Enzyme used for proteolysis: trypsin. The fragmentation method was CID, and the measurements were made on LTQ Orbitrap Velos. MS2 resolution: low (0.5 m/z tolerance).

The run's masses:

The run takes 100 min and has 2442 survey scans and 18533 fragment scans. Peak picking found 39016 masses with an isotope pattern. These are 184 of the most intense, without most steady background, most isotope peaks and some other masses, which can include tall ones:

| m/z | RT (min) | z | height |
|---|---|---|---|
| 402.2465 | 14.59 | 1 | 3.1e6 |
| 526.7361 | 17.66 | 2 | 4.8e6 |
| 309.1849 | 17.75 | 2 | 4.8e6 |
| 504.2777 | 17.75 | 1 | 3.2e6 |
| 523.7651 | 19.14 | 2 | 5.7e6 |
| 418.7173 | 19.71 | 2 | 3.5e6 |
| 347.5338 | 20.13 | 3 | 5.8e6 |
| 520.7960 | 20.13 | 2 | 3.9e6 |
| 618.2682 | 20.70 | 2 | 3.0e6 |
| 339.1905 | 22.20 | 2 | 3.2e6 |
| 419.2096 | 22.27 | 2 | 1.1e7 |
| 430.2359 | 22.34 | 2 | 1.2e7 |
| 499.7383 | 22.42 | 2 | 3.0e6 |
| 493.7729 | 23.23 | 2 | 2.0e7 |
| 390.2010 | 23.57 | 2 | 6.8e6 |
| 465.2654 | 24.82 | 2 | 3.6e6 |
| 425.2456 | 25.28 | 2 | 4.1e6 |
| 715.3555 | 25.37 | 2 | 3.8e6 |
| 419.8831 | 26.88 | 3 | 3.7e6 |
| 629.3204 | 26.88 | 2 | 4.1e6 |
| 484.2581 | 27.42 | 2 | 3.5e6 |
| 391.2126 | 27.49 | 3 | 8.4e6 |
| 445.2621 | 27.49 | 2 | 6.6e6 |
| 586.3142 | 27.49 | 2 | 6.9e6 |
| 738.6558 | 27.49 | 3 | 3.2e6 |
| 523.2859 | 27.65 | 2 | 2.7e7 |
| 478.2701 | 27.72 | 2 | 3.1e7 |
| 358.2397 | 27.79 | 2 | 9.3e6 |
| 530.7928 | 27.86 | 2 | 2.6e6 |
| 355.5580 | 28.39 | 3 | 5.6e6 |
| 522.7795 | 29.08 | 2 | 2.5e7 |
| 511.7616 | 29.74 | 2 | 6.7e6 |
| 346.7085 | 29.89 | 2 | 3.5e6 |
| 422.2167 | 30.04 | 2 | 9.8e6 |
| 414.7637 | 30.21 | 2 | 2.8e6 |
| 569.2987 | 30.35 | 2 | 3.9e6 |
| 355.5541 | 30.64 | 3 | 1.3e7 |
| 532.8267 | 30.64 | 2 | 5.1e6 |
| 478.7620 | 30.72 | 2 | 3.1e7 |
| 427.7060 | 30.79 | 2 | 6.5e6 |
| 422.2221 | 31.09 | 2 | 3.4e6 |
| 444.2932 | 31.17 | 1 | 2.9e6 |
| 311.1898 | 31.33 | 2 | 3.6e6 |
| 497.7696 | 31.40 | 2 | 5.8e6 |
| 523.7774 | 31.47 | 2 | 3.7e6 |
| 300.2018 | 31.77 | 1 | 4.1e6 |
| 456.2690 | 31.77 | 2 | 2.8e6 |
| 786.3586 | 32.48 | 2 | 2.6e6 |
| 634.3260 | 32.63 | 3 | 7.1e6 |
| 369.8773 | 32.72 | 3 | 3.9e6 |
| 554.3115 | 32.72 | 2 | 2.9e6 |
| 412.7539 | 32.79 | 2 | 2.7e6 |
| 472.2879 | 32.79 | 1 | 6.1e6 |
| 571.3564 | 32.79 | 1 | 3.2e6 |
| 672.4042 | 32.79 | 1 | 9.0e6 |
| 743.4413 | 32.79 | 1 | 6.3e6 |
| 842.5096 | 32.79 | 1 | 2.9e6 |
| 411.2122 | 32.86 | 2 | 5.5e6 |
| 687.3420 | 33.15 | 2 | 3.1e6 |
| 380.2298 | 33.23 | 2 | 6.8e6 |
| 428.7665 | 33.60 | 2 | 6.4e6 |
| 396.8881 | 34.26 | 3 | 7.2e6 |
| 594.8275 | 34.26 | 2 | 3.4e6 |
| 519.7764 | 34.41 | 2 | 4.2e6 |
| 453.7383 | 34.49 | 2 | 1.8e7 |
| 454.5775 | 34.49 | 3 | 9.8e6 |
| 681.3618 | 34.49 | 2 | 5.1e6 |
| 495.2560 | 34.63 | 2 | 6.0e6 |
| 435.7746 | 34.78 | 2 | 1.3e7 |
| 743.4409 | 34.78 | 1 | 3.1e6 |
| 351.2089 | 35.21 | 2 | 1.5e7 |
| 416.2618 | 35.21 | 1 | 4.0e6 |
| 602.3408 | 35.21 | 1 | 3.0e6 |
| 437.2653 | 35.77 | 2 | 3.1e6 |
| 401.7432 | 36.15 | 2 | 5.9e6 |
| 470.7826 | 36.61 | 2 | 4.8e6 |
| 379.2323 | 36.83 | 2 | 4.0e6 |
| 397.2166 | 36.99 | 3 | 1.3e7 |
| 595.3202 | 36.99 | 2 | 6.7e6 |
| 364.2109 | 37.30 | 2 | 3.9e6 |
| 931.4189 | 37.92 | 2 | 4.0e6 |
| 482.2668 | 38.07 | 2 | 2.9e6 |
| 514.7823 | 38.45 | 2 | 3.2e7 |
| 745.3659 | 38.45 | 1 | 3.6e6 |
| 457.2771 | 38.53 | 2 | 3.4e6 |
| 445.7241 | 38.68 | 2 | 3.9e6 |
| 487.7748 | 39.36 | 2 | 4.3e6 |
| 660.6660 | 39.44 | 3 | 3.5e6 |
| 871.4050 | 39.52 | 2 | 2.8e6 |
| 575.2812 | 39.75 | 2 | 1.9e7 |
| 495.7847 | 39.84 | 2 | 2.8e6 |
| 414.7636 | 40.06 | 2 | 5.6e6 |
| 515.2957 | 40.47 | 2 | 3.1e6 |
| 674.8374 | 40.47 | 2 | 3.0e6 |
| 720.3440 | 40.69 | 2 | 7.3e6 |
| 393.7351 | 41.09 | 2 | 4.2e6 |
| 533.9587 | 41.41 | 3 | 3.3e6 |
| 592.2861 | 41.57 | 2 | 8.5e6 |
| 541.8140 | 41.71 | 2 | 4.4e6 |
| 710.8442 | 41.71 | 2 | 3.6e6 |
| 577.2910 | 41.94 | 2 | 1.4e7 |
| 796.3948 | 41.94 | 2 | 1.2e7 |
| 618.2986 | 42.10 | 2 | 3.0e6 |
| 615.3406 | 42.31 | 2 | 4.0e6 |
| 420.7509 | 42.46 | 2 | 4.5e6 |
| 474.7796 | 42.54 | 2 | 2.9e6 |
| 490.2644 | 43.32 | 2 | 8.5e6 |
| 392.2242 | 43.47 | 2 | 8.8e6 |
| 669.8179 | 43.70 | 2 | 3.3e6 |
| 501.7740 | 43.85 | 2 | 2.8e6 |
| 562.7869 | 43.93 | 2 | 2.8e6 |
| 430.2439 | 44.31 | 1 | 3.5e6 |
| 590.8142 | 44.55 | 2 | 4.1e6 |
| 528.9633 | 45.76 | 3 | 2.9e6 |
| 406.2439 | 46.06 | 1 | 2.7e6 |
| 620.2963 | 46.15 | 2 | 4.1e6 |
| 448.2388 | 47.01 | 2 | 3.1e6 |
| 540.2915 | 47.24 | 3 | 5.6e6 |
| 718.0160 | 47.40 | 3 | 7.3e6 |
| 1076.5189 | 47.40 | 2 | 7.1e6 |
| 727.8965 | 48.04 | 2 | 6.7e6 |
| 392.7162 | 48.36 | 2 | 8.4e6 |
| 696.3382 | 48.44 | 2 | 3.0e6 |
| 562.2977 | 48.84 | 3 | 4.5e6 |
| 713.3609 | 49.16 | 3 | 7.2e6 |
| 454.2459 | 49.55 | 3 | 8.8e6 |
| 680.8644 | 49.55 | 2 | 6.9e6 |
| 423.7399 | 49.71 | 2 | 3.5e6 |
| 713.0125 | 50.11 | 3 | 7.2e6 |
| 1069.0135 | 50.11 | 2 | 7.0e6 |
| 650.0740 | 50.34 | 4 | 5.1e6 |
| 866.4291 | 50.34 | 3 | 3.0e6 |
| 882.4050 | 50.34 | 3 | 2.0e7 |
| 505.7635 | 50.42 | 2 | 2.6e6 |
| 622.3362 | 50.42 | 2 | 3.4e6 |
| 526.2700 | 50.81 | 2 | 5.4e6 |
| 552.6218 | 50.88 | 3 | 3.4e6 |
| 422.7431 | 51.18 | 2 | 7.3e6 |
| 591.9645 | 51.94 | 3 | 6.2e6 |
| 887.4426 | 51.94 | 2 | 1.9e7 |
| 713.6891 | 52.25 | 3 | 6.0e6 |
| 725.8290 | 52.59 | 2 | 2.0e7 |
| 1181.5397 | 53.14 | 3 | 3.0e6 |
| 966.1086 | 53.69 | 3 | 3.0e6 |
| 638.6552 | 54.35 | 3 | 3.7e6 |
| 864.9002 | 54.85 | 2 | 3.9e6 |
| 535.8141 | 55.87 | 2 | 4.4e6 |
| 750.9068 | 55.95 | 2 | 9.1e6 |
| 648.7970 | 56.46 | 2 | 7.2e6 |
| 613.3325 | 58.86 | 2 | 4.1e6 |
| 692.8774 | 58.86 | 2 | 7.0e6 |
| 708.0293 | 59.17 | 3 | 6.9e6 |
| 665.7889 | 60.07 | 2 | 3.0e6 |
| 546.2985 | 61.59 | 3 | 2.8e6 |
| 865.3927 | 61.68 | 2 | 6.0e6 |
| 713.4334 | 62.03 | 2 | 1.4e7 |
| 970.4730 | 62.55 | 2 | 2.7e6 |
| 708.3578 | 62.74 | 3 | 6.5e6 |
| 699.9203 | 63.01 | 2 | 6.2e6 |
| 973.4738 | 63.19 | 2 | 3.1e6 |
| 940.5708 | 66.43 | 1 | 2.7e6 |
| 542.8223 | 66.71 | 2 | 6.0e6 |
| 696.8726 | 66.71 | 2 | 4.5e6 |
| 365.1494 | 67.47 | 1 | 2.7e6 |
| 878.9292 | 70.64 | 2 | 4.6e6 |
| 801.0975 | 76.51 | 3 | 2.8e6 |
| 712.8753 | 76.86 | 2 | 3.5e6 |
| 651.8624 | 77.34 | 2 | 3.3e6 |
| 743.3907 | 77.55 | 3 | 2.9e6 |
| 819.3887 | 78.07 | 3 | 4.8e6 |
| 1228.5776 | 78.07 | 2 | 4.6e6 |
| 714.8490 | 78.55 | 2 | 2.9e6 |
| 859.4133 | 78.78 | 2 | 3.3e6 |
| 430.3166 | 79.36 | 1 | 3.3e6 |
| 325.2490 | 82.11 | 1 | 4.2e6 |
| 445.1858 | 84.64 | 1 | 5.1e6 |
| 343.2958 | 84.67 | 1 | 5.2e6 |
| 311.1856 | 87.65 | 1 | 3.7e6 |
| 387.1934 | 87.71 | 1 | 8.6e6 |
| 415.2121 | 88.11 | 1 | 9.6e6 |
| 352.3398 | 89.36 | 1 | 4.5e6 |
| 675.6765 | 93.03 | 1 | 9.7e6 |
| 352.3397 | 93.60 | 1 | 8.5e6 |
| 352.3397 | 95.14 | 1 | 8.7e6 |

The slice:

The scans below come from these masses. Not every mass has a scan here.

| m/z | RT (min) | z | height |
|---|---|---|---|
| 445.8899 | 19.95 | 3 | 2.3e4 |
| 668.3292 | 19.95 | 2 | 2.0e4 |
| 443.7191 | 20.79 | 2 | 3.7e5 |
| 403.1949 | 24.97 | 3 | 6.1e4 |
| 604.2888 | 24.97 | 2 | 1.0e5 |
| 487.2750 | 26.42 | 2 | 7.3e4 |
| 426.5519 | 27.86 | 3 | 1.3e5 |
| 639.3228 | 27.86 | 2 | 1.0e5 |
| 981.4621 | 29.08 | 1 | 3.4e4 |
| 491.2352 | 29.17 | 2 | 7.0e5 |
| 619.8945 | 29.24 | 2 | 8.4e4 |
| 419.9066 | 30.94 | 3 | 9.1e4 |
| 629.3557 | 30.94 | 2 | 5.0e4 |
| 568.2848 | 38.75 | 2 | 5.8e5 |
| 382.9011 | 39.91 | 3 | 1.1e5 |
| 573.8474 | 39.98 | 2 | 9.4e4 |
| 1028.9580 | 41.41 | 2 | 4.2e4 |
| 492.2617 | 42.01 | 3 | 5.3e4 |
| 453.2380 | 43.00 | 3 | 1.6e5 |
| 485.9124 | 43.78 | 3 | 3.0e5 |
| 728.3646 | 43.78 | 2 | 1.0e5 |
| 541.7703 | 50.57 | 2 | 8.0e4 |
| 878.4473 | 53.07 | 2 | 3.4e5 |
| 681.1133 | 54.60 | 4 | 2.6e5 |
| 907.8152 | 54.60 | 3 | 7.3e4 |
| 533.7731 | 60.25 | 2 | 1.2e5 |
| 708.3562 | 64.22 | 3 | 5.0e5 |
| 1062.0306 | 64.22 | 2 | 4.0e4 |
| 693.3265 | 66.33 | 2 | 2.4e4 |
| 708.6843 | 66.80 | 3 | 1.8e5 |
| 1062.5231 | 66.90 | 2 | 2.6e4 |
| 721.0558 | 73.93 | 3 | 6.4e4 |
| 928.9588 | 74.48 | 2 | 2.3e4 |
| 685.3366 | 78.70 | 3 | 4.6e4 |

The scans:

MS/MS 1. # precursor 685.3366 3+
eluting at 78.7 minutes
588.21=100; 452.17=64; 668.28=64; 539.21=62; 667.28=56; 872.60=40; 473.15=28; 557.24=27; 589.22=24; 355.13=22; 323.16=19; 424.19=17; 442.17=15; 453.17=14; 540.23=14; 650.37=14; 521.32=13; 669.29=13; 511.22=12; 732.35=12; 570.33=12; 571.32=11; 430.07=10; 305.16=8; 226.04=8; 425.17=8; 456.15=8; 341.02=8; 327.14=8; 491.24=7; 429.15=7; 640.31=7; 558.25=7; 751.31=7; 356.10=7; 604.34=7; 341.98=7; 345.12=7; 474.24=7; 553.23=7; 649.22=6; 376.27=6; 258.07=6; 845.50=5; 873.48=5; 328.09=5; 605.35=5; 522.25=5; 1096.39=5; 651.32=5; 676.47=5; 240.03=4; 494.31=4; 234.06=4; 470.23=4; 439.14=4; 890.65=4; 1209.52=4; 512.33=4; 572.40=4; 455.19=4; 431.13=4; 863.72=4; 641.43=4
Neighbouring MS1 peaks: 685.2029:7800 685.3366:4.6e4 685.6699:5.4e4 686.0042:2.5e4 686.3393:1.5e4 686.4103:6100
Peptide candidates: {"FYPEDVSEELIQDITQK": "probable"}
Identified fragments: 376.27 y3; 604.34 y5; 732.35 y6; 751.31 b6; 845.50 y7; 872.60 y15(2+); 890.65 b15(2+); 1096.39 b9; 1209.52 b10

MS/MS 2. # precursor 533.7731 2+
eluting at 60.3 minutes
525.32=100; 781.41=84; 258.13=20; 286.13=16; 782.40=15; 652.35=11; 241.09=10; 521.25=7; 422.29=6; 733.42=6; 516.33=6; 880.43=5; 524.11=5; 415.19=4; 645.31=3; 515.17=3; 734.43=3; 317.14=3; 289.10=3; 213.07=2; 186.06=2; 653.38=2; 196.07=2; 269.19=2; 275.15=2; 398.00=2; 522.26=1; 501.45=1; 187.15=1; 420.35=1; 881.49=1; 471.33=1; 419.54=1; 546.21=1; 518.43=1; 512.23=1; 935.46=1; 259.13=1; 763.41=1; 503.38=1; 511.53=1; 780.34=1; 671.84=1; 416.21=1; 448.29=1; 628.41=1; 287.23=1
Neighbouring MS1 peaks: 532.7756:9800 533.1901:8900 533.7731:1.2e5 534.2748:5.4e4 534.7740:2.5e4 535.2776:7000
Peptide candidates: {"WVEMVFAGK": "secure"}
Identified fragments: 186.06 y2-H2O; 258.13 a2 or y3-NH3; 286.13 b2; 415.19 b3; 416.21 b3 iso1; 422.29 y4; 521.25 y5; 522.26 y5 iso1; 645.31 b5; 652.35 y6; 653.38 y6 iso1; 781.41 y7; 782.40 y7 iso1; 880.43 y8; 881.49 y8 iso1

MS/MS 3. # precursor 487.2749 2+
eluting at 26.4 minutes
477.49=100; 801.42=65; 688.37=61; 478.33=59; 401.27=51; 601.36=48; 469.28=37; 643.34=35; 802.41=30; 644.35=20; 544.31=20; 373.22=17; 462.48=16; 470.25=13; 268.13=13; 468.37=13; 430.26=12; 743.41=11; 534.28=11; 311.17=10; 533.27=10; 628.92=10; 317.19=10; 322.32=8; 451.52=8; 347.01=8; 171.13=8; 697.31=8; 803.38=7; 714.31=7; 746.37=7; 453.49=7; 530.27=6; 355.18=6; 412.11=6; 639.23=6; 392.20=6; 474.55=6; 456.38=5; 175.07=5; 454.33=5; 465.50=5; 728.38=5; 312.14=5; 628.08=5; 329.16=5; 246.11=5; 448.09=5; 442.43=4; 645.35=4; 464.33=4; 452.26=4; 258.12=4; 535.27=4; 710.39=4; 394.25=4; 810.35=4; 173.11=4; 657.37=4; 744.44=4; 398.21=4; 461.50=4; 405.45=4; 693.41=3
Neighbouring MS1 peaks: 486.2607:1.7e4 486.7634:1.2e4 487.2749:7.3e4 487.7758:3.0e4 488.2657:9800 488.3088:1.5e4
Peptide candidates: {"ATISGGGLAAR": "secure"}
Identified fragments: 173.11 b2; 175.07 y1; 246.11 y2; 258.12 a3; 268.13 b3-H2O; 317.19 y3; 355.18 b4-H2O; 373.22 b4; 401.27 y9(2+); 430.26 y4 or b5; 469.28 b6-H2O; 544.31 y6 or b7; 601.36 y7; 657.37 b8; 688.37 y8; 710.39 b9-H2O; 728.38 b9; 801.42 y9; 802.41 y9 iso1

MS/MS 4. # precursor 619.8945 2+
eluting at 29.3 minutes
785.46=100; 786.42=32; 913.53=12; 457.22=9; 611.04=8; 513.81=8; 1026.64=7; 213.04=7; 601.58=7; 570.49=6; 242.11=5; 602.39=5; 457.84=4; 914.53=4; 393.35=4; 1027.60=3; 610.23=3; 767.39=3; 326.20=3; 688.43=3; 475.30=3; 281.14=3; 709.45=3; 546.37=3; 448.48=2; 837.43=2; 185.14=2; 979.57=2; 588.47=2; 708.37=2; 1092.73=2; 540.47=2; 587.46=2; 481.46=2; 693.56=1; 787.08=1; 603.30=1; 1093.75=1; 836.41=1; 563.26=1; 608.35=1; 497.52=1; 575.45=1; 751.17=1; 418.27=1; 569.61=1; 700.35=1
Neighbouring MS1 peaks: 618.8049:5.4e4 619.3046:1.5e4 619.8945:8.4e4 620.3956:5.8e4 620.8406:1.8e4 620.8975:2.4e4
Peptide candidates: {"VLIKPAAAGTGLK": "uncertain", "VLLKPAAAGTGLK": "uncertain"}
Leucine and isoleucine cannot be told apart here.
Identified fragments, taking the likeliest candidate: 185.14 a2; 213.04 b2; 242.11 y2-H2O; 326.20 b3; 393.35 y9(2+); 418.27 y4; 457.22 y10(2+) or y5-H2O; 475.30 y5; 513.81 y11(2+); 546.37 y6; 570.49 y12(2+); 611.04 p-H2O(2+); 688.43 y8; 767.39 y9-H2O; 785.46 y9; 786.42 y9 iso1; 913.53 y10; 914.53 y10 iso1; 979.57 b11; 1026.64 y11; 1027.60 y11 iso1; 1092.73 b12; 1093.75 b12 iso1

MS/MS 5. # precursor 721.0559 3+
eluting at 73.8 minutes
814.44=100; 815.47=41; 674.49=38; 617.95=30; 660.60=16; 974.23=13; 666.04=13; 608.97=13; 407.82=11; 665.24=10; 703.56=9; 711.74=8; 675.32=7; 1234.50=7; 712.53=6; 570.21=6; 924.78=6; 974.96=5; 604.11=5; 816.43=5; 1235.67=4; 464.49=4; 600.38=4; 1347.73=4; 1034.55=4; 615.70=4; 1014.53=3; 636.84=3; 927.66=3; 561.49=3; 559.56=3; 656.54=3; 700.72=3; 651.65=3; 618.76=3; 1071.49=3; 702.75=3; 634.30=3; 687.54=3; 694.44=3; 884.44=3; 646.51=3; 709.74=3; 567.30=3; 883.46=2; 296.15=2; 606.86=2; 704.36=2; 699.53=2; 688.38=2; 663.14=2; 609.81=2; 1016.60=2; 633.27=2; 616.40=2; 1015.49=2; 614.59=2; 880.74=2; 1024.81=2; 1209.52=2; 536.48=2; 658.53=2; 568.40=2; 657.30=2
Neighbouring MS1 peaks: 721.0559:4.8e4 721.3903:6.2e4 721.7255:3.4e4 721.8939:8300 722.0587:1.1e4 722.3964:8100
Peptide candidates: {"ITVN(deam)GKDVDQYIPFPNLVK": "probable"}
Identified fragments: 296.15 b3-H2O; 407.82 y7(2+); 570.21 y5; 608.97 b11-H2O(2+); 617.95 b11(2+); 665.24 b12-H2O(2+); 674.49 b12(2+); 814.44 y7; 815.47 y7 iso1; 927.66 y8; 974.23 y17(2+); 1071.49 b10; 1234.50 b11; 1235.67 b11 iso1; 1347.73 b12

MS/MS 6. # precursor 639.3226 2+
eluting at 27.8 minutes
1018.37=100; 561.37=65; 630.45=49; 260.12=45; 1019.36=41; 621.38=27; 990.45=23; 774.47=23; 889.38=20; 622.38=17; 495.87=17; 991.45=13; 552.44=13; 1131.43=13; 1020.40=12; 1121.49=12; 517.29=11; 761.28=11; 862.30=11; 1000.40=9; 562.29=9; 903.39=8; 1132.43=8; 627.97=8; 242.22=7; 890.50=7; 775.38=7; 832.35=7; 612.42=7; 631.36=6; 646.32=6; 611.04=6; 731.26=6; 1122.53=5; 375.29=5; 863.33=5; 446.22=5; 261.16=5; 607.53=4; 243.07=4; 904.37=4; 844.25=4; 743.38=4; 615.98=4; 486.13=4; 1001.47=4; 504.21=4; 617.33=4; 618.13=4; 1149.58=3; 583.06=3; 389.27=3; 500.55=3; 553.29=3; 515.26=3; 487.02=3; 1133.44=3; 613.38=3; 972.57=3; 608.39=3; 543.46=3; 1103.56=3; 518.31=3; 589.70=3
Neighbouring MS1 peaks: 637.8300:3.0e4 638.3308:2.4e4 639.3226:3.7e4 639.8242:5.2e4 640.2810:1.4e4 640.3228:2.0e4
Peptide candidates: {"GVMTDKEAADLK": "secure"}
Identified fragments: 242.22 y2-H2O; 260.12 y2 or a3; 375.29 y3; 389.27 b4; 446.22 y4; 486.13 b5-H2O; 495.87 y9(2+); 504.21 b5; 517.29 y5; 518.31 y5 iso1; 552.44 y10-H2O(2+); 561.37 y10(2+); 630.45 p-H2O(2+); 646.32 y6; 761.28 b7; 774.47 y7; 775.38 y7 iso1; 832.35 b8; 889.38 y8; 890.50 y8 iso1; 903.39 b9; 904.37 b9 iso1; 990.45 y9; 991.45 y9 iso1; 1000.40 b10-H2O; 1018.37 b10; 1019.36 b10 iso1; 1121.49 y10; 1122.53 y10 iso1; 1131.43 b11; 1132.43 b11 iso1

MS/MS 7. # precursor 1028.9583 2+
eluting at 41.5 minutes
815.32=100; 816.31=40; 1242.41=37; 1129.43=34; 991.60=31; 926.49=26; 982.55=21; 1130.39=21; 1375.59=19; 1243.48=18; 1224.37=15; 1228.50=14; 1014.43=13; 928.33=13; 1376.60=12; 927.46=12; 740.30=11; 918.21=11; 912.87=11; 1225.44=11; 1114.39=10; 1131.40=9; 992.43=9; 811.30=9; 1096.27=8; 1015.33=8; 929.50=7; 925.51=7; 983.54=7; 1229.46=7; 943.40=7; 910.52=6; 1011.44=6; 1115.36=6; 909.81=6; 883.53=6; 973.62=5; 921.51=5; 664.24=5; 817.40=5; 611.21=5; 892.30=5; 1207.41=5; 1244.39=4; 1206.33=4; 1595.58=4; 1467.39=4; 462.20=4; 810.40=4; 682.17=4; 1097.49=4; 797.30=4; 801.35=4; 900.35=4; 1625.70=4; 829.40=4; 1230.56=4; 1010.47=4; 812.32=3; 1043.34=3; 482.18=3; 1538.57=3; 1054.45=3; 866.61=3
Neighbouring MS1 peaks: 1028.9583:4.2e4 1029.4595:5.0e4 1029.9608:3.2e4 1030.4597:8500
Peptide candidates: {"SQSESYFVDAQPQQKEEG": "secure"}
Identified fragments: 462.20 y4; 664.24 b6-H2O; 682.17 b6; 797.30 y7-H2O; 801.35 a7; 811.30 b7-H2O; 815.32 y7; 816.31 y7 iso1; 829.40 b7; 900.35 a8; 921.51 y16(2+); 928.33 b8; 929.50 b8 iso1; 943.40 y8; 982.55 b17-H2O(2+); 991.60 b17(2+); 1014.43 y9; 1043.34 b9; 1114.39 b10; 1115.36 b10 iso1; 1129.43 y10; 1130.39 y10 iso1; 1224.37 b11-H2O; 1228.50 y11; 1229.46 y11 iso1; 1242.41 b11; 1243.48 b11 iso1; 1375.59 y12; 1376.60 y12 iso1; 1538.57 y13; 1595.58 b14; 1625.70 y14

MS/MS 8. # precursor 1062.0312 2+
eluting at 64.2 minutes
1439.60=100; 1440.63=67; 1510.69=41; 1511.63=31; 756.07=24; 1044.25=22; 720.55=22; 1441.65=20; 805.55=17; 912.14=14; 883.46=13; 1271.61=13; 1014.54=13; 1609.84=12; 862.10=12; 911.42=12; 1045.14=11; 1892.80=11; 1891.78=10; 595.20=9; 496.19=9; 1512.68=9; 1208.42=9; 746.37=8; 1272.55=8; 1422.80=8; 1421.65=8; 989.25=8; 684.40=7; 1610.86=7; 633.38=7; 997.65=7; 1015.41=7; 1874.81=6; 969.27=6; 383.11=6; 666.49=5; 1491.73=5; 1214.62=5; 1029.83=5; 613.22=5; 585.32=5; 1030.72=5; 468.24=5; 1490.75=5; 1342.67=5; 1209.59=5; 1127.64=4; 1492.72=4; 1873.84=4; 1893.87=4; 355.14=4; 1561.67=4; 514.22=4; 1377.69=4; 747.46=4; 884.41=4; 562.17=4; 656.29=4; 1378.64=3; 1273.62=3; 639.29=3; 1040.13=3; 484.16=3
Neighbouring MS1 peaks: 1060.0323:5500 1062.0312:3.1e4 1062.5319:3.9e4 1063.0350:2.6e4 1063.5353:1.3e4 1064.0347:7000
Peptide candidates: {"EGDVIVAPAGSIMHLANTDGR": "secure"}
Identified fragments: 383.11 b4-H2O; 496.19 b5-H2O; 514.22 b5; 562.17 y5; 585.32 a6; 595.20 b6-H2O; 613.22 b6; 633.38 y6; 656.29 a7; 684.40 b7; 720.55 y14(2+); 746.37 y7; 747.46 y7 iso1; 756.07 y15(2+); 805.55 y16(2+); 862.10 y17(2+); 883.46 y8; 884.41 y8 iso1; 911.42 y18(2+); 997.65 y20(2+); 1014.54 y9; 1015.41 y9 iso1; 1127.64 y10; 1214.62 y11; 1271.61 y12; 1272.55 y12 iso1; 1342.67 y13; 1377.69 b14; 1378.64 b14 iso1; 1421.65 y14-H2O; 1422.80 y14-NH3; 1439.60 y14; 1440.63 y14 iso1; 1490.75 b15; 1491.73 b15 iso1; 1510.69 y15; 1511.63 y15 iso1; 1561.67 b16; 1609.84 y16; 1610.86 y16 iso1; 1873.84 b19-H2O; 1874.81 b19-NH3; 1891.78 b19; 1892.80 b19 iso1

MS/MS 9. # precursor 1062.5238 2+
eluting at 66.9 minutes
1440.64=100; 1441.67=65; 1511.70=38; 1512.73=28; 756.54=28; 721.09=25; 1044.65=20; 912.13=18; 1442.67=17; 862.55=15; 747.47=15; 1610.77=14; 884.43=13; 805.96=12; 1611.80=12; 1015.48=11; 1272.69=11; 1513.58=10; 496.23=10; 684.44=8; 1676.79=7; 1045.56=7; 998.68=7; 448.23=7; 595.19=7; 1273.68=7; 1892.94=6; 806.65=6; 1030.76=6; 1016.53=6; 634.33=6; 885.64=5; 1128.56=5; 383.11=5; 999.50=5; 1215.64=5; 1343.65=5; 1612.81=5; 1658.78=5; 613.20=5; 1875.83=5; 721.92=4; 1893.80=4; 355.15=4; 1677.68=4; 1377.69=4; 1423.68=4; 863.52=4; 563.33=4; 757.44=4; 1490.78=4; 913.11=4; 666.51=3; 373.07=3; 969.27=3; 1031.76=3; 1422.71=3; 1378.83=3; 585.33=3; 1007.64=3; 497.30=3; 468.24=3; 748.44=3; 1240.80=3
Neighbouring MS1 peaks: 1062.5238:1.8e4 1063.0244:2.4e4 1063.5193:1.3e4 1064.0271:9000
Compared with scan 8, this peptide measures about 0.99 Da heavier. Recurring here: scan 8's b6, b7, b14, b15, y15(2+), y16(2+) and y17(2+).
Peptide candidates: {"EGDVIVAPAGSIMHLAN(deam)TDGR": "secure"}
Identified fragments: 383.11 b4-H2O; 448.23 y4; 496.23 b5-H2O; 497.30 b5-H2O iso1; 563.33 y5; 585.33 a6; 595.19 b6-H2O; 613.20 b6; 634.33 y6; 684.44 b7; 721.09 y14(2+); 747.47 y7; 748.44 y7 iso1; 756.54 y15(2+); 805.96 y16(2+); 862.55 y17(2+); 884.43 y8; 912.13 y18(2+); 1015.48 y9; 1016.53 y9 iso1; 1128.56 y10; 1215.64 y11; 1272.69 y12; 1273.68 y12 iso1; 1343.65 y13; 1377.69 b14; 1378.83 b14 iso1; 1422.71 y14-H2O; 1423.68 y14-NH3; 1440.64 y14; 1441.67 y14 iso1; 1490.78 b15; 1511.70 y15; 1512.73 y15 iso1; 1610.77 y16; 1611.80 y16 iso1; 1658.78 b17-H2O; 1676.79 b17; 1677.68 b17 iso1; 1875.83 b19-NH3; 1892.94 b19; 1893.80 b19 iso1

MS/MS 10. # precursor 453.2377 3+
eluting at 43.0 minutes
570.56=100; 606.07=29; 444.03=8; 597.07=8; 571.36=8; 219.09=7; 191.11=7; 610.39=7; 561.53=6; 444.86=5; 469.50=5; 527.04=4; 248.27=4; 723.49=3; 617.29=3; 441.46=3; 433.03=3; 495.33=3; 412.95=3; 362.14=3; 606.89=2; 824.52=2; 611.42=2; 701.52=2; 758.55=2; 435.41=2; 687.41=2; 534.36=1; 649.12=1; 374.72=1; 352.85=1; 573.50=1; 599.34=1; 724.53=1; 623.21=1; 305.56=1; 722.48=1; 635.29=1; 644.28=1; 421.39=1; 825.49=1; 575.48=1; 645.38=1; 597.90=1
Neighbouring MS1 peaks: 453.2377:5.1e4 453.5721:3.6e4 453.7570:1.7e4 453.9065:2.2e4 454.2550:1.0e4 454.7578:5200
Peptide candidates: {"FASDITLDYKGK": "secure"}
Identified fragments: 191.11 a2; 219.09 b2; 248.27 y4(2+); 412.95 y7(2+); 469.50 y8(2+); 495.33 y4; 527.04 y9(2+); 570.56 y10(2+); 597.07 y11-H2O(2+); 606.07 y11(2+); 610.39 y5; 611.42 y5 iso1; 723.49 y6; 724.53 y6 iso1; 824.52 y7; 825.49 y7 iso1

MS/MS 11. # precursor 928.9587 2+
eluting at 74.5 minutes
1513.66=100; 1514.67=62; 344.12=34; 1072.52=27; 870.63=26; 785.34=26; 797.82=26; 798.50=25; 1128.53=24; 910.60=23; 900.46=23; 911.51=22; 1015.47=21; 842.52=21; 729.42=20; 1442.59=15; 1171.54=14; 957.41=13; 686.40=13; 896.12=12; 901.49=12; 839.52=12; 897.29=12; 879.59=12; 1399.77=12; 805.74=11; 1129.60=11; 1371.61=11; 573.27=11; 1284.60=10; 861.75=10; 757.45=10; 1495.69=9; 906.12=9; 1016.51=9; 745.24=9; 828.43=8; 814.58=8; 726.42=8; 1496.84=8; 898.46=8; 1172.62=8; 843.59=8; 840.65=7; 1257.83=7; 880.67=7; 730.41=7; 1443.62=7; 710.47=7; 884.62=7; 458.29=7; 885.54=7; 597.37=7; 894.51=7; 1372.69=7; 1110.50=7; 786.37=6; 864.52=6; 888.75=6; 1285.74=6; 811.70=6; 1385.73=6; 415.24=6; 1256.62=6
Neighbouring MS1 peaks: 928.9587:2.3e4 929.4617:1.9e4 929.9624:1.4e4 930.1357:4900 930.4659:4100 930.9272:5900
Peptide candidates: {"KDVDDLVDDIKDAAPEV": "secure"}
Identified fragments: 344.12 y3; 415.24 y4; 458.29 b4; 573.27 b5; 686.40 b6; 729.42 y7; 730.41 y7 iso1; 757.45 a7 or b14(2+); 785.34 b7; 786.37 b7 iso1; 798.50 y15-H2O(2+); 842.52 y8; 843.59 y8 iso1; 870.63 b16(2+); 900.46 b8; 901.49 b8 iso1; 957.41 y9; 1015.47 b9; 1016.51 b9 iso1; 1072.52 y10; 1110.50 b10-H2O; 1128.53 b10; 1129.60 b10 iso1; 1171.54 y11; 1172.62 y11 iso1; 1256.62 b11; 1284.60 y12; 1285.74 y12 iso1; 1371.61 b12; 1372.69 b12 iso1; 1399.77 y13; 1442.59 b13; 1443.62 b13 iso1; 1495.69 b14-H2O; 1496.84 b14-H2O iso1; 1513.66 b14; 1514.67 y14

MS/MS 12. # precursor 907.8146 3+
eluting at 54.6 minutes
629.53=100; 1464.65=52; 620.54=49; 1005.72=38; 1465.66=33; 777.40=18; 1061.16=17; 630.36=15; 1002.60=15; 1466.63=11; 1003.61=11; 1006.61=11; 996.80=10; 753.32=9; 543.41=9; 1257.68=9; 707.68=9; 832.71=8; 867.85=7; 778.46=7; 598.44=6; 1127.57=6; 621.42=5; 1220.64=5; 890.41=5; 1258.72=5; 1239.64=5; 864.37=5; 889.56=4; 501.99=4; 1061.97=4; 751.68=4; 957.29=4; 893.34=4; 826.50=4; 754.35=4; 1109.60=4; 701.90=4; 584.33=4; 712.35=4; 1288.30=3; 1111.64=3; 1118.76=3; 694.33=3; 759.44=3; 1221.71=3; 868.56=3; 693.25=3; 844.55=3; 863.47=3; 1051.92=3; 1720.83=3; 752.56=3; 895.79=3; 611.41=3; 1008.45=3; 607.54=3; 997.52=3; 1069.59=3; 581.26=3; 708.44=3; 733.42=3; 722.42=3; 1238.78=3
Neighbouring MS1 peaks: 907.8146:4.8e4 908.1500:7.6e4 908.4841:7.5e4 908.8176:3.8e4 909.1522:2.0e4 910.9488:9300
Peptide candidates: {"LLELDQPPKADEDPGTPKPVSFTVK": "secure"}
Identified fragments: 543.41 y10-H2O(2+); 581.26 y5; 584.33 b5; 620.54 y12-H2O(2+); 629.53 y12(2+); 694.33 b6-H2O; 707.68 y20-H2O(3+) or y20-NH3(3+); 712.35 b6; 759.44 y7-H2O; 777.40 y7; 778.46 y7 iso1; 832.71 y23(3+); 844.55 y16(2+); 996.80 y19-H2O(2+) or y19-NH3(2+); 1002.60 y9; 1003.61 y9 iso1; 1005.72 y19(2+); 1069.59 y20(2+); 1220.64 b11; 1221.71 b11 iso1; 1238.78 b23(2+); 1257.68 y12; 1258.72 y12 iso1; 1288.30 b24(2+); 1464.65 b13; 1465.66 b13 iso1

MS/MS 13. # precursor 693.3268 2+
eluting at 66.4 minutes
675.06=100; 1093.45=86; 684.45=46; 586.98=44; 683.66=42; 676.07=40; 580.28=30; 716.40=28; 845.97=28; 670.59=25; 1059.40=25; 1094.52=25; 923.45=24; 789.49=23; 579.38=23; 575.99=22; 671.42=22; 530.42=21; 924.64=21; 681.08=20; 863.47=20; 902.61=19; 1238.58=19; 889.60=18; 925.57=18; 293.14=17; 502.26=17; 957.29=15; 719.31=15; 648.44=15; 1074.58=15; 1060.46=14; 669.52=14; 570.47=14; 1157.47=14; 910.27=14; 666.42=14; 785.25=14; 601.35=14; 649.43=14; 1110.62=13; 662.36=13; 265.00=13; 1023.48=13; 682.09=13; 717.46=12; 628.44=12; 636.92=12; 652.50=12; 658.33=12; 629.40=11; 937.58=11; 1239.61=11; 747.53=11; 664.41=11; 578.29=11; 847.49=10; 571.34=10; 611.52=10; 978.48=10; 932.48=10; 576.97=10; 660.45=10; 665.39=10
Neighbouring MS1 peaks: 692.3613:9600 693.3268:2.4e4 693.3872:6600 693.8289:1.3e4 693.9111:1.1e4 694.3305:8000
Peptide candidates: {"YEDDFDVIEIK": "secure"}
Identified fragments: 265.00 a2; 293.14 b2; 502.26 y4; 601.35 y5; 684.45 p-H2O(2+); 716.40 y6; 717.46 y6 iso1; 785.25 b6; 863.47 y7; 978.48 y8; 1093.45 y9; 1094.52 y9 iso1

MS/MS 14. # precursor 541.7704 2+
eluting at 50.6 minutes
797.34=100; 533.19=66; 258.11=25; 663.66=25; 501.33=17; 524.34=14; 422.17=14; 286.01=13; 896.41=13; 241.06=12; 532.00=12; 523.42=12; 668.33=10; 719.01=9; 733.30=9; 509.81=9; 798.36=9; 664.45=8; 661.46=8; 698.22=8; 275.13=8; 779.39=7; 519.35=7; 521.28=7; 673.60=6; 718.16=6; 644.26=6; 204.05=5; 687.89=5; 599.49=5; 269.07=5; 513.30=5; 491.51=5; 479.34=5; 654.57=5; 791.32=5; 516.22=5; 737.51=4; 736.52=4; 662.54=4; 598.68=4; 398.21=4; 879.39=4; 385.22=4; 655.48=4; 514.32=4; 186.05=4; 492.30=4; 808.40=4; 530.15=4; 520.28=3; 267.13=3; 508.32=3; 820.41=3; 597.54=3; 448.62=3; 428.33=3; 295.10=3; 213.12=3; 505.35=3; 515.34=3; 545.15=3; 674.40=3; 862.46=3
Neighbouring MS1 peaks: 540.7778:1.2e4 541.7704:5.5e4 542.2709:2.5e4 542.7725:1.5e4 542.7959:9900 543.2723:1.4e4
Against scan 2, this peptide measures about 15.99 Da heavier. Recurring here: that scan's b2, y4 and y5. Shifted by that mass: scan 2's y6 to 668.33, y7 to 797.34, y8 to 896.41.
Peptide candidates: {"WVEM(ox)VFAGK": "secure"}
Identified fragments: 186.05 y2-H2O; 204.05 y2; 258.11 a2 or y3-NH3; 275.13 y3; 286.01 b2; 422.17 y4; 521.28 y5; 533.19 p-H2O(2+); 668.33 y6; 779.39 y7-H2O; 797.34 y7; 798.36 y7 iso1; 808.40 b6; 896.41 y8

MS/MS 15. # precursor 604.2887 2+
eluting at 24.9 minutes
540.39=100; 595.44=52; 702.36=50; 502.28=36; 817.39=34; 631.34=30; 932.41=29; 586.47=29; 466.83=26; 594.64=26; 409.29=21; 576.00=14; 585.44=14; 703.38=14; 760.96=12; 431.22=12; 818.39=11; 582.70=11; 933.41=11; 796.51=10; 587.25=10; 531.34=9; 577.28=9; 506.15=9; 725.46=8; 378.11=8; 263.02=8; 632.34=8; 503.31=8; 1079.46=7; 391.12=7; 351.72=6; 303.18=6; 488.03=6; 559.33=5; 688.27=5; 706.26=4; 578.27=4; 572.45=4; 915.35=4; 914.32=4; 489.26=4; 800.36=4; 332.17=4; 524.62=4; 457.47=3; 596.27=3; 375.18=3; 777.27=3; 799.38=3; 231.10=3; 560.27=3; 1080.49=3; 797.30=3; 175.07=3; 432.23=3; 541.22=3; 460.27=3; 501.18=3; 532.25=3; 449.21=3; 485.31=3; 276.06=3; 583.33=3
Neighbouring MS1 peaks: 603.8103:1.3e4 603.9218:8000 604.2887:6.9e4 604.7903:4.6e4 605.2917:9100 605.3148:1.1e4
Peptide candidates: {"GAFDDAEAQKR": "secure"}
Identified fragments: 175.07 y1; 276.06 b3; 303.18 y2; 351.72 y6(2+); 391.12 b4; 409.29 y7(2+); 431.22 y3; 432.23 y3 iso1; 466.83 y8(2+); 485.31 y4-NH3; 502.28 y4; 503.31 y4 iso1; 506.15 b5; 531.34 y9-H2O(2+); 540.39 y9(2+); 559.33 b6-H2O; 576.00 y10(2+); 577.28 b6; 578.27 b6 iso1; 595.44 p-H2O(2+); 631.34 y5; 632.34 y5 iso1; 688.27 b7-H2O; 702.36 y6; 703.38 y6 iso1; 706.26 b7; 777.27 b8; 799.38 y7-H2O; 800.36 y7-NH3; 817.39 y7; 818.39 y7 iso1; 914.32 y8-H2O; 915.35 y8-NH3; 932.41 y8; 933.41 y8 iso1; 1079.46 y9; 1080.49 y9 iso1

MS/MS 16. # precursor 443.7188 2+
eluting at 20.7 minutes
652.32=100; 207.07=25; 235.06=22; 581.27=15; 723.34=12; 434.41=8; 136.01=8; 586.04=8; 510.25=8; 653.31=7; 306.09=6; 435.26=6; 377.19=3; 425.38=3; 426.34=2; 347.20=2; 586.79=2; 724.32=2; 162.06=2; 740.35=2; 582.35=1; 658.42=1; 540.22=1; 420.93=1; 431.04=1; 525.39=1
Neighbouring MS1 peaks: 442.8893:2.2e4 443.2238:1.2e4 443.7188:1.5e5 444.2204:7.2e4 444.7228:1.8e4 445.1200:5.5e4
Peptide candidates: {"YAAAYAEK": "secure"}
Identified fragments: 207.07 a2; 235.06 b2; 306.09 b3; 347.20 y3; 377.19 b4; 434.41 p-H2O(2+); 510.25 y4; 540.22 b5; 581.27 y5; 582.35 y5 iso1; 652.32 y6; 653.31 y6 iso1; 723.34 y7; 724.32 y7 iso1; 740.35 b7

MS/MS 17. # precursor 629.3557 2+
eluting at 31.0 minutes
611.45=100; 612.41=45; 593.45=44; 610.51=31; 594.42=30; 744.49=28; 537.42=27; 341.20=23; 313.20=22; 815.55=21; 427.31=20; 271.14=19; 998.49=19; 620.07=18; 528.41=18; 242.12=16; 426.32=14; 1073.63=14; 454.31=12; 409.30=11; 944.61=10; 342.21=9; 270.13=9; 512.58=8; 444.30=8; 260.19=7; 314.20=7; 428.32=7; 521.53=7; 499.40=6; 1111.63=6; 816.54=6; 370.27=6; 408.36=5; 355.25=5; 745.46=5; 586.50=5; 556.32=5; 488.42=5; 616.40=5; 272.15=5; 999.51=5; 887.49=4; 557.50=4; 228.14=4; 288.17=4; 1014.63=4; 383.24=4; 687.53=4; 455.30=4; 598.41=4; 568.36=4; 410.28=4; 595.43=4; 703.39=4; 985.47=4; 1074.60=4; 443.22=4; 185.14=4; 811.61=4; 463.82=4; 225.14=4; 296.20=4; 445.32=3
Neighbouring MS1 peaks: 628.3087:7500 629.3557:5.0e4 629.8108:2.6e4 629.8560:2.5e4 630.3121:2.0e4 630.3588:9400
Peptide candidates: {"AIEEAGAKVELK": "secure"}
Identified fragments: 185.14 b2; 260.19 y2; 296.20 b3-H2O; 314.20 b3; 408.36 y8(2+); 426.32 b9-H2O(2+) or b4-NH3; 443.22 b4; 488.42 y4; 528.41 y10-H2O(2+); 537.42 y10(2+); 598.41 y5-H2O; 616.40 y5; 687.53 y6; 744.49 y7; 745.46 y7 iso1; 815.55 y8; 816.54 y8 iso1; 944.61 y9; 998.49 b10; 999.51 b10 iso1; 1073.63 y10; 1074.60 y10 iso1; 1111.63 b11

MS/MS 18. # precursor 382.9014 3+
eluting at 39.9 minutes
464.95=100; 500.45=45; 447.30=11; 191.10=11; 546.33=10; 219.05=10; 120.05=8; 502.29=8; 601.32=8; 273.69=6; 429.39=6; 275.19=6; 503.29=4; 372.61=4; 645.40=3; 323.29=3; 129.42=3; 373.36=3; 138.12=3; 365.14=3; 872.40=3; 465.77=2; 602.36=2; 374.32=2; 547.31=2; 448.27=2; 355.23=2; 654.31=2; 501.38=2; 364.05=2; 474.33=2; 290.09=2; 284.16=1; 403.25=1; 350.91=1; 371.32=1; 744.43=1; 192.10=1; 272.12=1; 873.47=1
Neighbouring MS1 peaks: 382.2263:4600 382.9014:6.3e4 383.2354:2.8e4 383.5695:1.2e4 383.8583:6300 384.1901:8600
Peptide candidates: {"FAALVVVGDKK": "secure"}
Identified fragments: 120.05 F immonium; 138.12 y2(2+); 191.10 a2; 219.05 b2; 273.69 y5(2+); 275.19 y2; 323.29 y6(2+); 372.61 y7(2+); 403.25 b4; 429.39 y8(2+); 447.30 y4; 448.27 y4 iso1; 464.95 y9(2+); 500.45 y10(2+); 502.29 b5; 546.33 y5; 547.31 y5 iso1; 601.32 b6; 602.36 b6 iso1; 645.40 y6; 744.43 y7; 872.40 b9; 873.47 b9 iso1

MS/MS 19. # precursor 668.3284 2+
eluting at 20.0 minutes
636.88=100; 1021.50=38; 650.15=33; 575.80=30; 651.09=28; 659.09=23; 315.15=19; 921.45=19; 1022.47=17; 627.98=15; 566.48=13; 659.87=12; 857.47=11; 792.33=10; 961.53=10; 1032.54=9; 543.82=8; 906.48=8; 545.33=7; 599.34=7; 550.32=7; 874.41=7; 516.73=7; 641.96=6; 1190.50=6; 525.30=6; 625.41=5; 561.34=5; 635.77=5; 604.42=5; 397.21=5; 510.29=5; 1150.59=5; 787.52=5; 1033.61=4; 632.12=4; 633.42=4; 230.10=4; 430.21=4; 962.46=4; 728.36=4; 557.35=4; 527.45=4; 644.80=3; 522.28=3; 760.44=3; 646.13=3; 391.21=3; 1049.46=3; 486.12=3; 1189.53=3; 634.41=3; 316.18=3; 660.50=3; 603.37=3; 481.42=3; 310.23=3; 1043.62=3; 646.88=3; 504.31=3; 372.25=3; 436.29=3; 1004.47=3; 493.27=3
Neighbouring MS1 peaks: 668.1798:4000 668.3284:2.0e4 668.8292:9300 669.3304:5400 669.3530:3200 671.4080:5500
Peptide candidates: {"GFVASNSKDDPAK": "probable"}
Identified fragments: 315.15 y3; 430.21 y4; 481.42 y9(2+); 545.33 y5; 566.48 y11(2+); 659.09 p-H2O(2+); 760.44 y7; 857.47 y8-NH3; 874.41 y8; 906.48 b9; 961.53 y9; 962.46 y9 iso1; 1004.47 b10-NH3; 1021.50 b10; 1022.47 b10 iso1; 1032.54 y10; 1033.61 y10 iso1; 1189.53 b12

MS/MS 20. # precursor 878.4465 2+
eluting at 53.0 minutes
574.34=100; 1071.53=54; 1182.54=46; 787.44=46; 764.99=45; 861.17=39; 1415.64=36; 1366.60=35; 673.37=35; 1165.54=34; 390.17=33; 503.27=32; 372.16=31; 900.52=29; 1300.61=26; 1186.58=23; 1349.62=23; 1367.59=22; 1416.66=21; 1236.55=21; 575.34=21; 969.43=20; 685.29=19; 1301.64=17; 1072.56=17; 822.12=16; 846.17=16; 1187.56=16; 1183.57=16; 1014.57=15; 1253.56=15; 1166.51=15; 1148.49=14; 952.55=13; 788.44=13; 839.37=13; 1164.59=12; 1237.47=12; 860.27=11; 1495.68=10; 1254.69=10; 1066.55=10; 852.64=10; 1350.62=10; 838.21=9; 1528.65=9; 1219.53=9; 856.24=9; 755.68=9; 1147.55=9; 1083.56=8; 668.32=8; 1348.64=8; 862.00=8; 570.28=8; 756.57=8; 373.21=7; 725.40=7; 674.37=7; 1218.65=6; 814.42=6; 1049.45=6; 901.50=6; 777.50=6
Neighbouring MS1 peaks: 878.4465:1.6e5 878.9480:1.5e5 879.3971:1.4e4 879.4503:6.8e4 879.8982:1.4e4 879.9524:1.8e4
Peptide candidates: {"INIDNDGNLNVAIENK": "secure"}
Identified fragments: 372.16 y3-H2O; 390.17 y3; 503.27 y4; 570.28 b5; 574.34 y5; 575.34 y5 iso1; 668.32 b6-NH3; 673.37 y6; 674.37 y6 iso1; 685.29 b6; 725.40 b7-NH3; 764.99 y14(2+); 787.44 y7; 788.44 y7 iso1; 822.12 y15(2+); 839.37 b8-NH3; 856.24 b8; 900.52 y8; 901.50 y8 iso1; 969.43 b9; 1014.57 y9; 1066.55 b10-NH3; 1071.53 y10; 1072.56 y10 iso1; 1083.56 b10; 1164.59 b11-H2O; 1165.54 b11-NH3; 1166.51 b11-NH3 iso1; 1182.54 b11; 1183.57 b11 iso1; 1186.58 y11; 1187.56 y11 iso1; 1236.55 b12-NH3; 1237.47 b12-NH3 iso1; 1253.56 b12; 1254.69 b12 iso1; 1300.61 y12; 1301.64 y12 iso1; 1348.64 b13-H2O; 1349.62 b13-NH3; 1350.62 b13-NH3 iso1; 1366.60 b13; 1367.59 b13 iso1; 1415.64 y13; 1416.66 y13 iso1; 1495.68 b14; 1528.65 y14

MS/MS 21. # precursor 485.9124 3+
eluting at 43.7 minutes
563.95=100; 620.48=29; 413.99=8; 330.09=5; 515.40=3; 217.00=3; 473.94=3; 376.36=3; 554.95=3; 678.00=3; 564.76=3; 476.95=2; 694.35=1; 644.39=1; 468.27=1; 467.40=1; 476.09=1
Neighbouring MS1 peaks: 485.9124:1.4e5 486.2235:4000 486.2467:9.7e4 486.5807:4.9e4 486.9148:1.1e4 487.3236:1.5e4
Peptide candidates: {"TDIPTFHPGDTVR": "probable"}
Identified fragments: 217.00 b2; 330.09 b3; 376.36 y10(3+); 413.99 y11(3+); 515.40 y9(2+); 554.95 y10-H2O(2+); 563.95 y10(2+); 620.48 y11(2+); 644.39 y6; 678.00 y12(2+)

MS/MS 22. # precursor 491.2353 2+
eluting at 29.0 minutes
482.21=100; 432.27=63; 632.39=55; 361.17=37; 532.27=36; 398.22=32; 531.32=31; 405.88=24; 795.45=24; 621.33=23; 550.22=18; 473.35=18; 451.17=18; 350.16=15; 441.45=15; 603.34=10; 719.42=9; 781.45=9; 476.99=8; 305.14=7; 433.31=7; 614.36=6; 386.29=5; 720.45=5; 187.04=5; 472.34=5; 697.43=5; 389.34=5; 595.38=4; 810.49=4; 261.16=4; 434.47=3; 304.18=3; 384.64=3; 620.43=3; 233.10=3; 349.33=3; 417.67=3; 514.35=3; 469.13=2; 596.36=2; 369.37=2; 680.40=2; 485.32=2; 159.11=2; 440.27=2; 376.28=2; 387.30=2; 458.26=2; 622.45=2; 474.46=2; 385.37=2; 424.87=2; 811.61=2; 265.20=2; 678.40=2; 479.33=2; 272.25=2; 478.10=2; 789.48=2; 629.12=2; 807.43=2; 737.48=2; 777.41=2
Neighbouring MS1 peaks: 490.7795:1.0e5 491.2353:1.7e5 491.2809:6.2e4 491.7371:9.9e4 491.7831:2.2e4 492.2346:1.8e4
Peptide candidates: {"DAYTVAGER": "secure"}
Identified fragments: 159.11 a2; 187.04 b2; 304.18 y2; 350.16 b3; 361.17 y3; 398.22 y7(2+); 432.27 y4; 451.17 b4; 482.21 p-H2O(2+); 514.35 y5-NH3; 531.32 y5; 532.27 b5-H2O; 550.22 b5; 603.34 b6-H2O; 614.36 y6-H2O; 621.33 b6; 622.45 b6 iso1; 632.39 y6; 777.41 y7-H2O; 795.45 y7

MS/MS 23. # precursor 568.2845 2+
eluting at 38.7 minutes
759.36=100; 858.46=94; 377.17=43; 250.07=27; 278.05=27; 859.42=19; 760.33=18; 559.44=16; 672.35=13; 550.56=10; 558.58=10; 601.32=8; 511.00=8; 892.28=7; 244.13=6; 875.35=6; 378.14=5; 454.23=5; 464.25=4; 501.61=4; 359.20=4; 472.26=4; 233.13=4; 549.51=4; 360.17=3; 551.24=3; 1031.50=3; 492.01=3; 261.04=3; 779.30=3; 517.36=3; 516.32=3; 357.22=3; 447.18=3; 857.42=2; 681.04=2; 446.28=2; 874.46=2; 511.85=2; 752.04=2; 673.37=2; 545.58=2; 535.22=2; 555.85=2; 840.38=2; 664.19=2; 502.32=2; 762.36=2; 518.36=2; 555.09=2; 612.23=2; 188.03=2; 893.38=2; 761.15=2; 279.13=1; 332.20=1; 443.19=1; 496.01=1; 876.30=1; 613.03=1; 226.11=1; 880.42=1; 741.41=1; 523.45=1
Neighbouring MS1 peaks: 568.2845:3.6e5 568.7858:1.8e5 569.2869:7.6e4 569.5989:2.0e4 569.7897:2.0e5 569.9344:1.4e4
Peptide candidates: {"NYVSAEDLPK": "secure"}
Identified fragments: 244.13 y2; 250.07 a2; 261.04 b2-NH3; 278.05 b2; 357.22 y3; 359.20 b3-H2O; 377.17 b3; 378.14 b3 iso1; 446.28 b4-H2O; 447.18 b4-NH3; 454.23 y4-H2O; 464.25 b4; 472.26 y4; 517.36 b5-H2O; 535.22 b5; 559.44 p-H2O(2+); 601.32 y5; 664.19 b6; 672.35 y6; 673.37 y6 iso1; 759.36 y7; 760.33 y7 iso1; 779.30 b7; 840.38 y8-H2O; 858.46 y8; 859.42 y8 iso1; 874.46 b8-H2O; 875.35 b8-NH3; 876.30 b8-NH3 iso1; 892.28 b8; 893.38 b8 iso1

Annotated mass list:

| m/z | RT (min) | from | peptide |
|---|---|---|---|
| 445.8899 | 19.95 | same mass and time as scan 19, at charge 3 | GFVASNSKDDPAK |
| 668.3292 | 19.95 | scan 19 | GFVASNSKDDPAK |
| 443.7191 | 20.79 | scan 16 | YAAAYAEK |
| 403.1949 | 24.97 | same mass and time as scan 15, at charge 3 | GAFDDAEAQKR |
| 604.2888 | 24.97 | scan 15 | GAFDDAEAQKR |
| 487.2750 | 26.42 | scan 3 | ATISGGGLAAR |
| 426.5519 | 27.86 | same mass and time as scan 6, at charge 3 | GVMTDKEAADLK |
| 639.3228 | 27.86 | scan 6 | GVMTDKEAADLK |
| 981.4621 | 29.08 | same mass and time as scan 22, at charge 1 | DAYTVAGER |
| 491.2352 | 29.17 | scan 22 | DAYTVAGER |
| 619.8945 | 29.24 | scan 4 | VLIKPAAAGTGLK (I or L uncertain) |
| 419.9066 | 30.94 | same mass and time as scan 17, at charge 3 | AIEEAGAKVELK |
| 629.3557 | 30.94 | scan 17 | AIEEAGAKVELK |
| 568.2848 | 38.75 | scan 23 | NYVSAEDLPK |
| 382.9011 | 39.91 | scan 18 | FAALVVVGDKK |
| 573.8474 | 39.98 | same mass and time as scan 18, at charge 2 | FAALVVVGDKK |
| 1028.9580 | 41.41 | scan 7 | SQSESYFVDAQPQQKEEG |
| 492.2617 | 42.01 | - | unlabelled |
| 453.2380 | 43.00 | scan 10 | FASDITLDYKGK |
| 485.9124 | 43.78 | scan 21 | TDIPTFHPGDTVR |
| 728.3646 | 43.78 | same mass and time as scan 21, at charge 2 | TDIPTFHPGDTVR |
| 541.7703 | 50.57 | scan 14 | WVEM(ox)VFAGK |
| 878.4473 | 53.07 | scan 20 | INIDNDGNLNVAIENK |
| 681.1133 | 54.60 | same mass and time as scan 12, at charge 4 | LLELDQPPKADEDPGTPKPVSFTVK |
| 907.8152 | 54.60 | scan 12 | LLELDQPPKADEDPGTPKPVSFTVK |
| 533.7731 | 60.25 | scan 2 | WVEMVFAGK |
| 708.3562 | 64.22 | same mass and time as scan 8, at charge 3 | EGDVIVAPAGSIMHLANTDGR |
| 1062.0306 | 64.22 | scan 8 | EGDVIVAPAGSIMHLANTDGR |
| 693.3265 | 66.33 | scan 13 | YEDDFDVIEIK |
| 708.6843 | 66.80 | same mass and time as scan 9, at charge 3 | EGDVIVAPAGSIMHLAN(deam)TDGR |
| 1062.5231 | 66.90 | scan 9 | EGDVIVAPAGSIMHLAN(deam)TDGR |
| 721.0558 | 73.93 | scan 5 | ITVN(deam)GKDVDQYIPFPNLVK |
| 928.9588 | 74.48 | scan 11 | KDVDDLVDDIKDAAPEV |
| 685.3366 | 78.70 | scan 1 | FYPEDVSEELIQDITQK |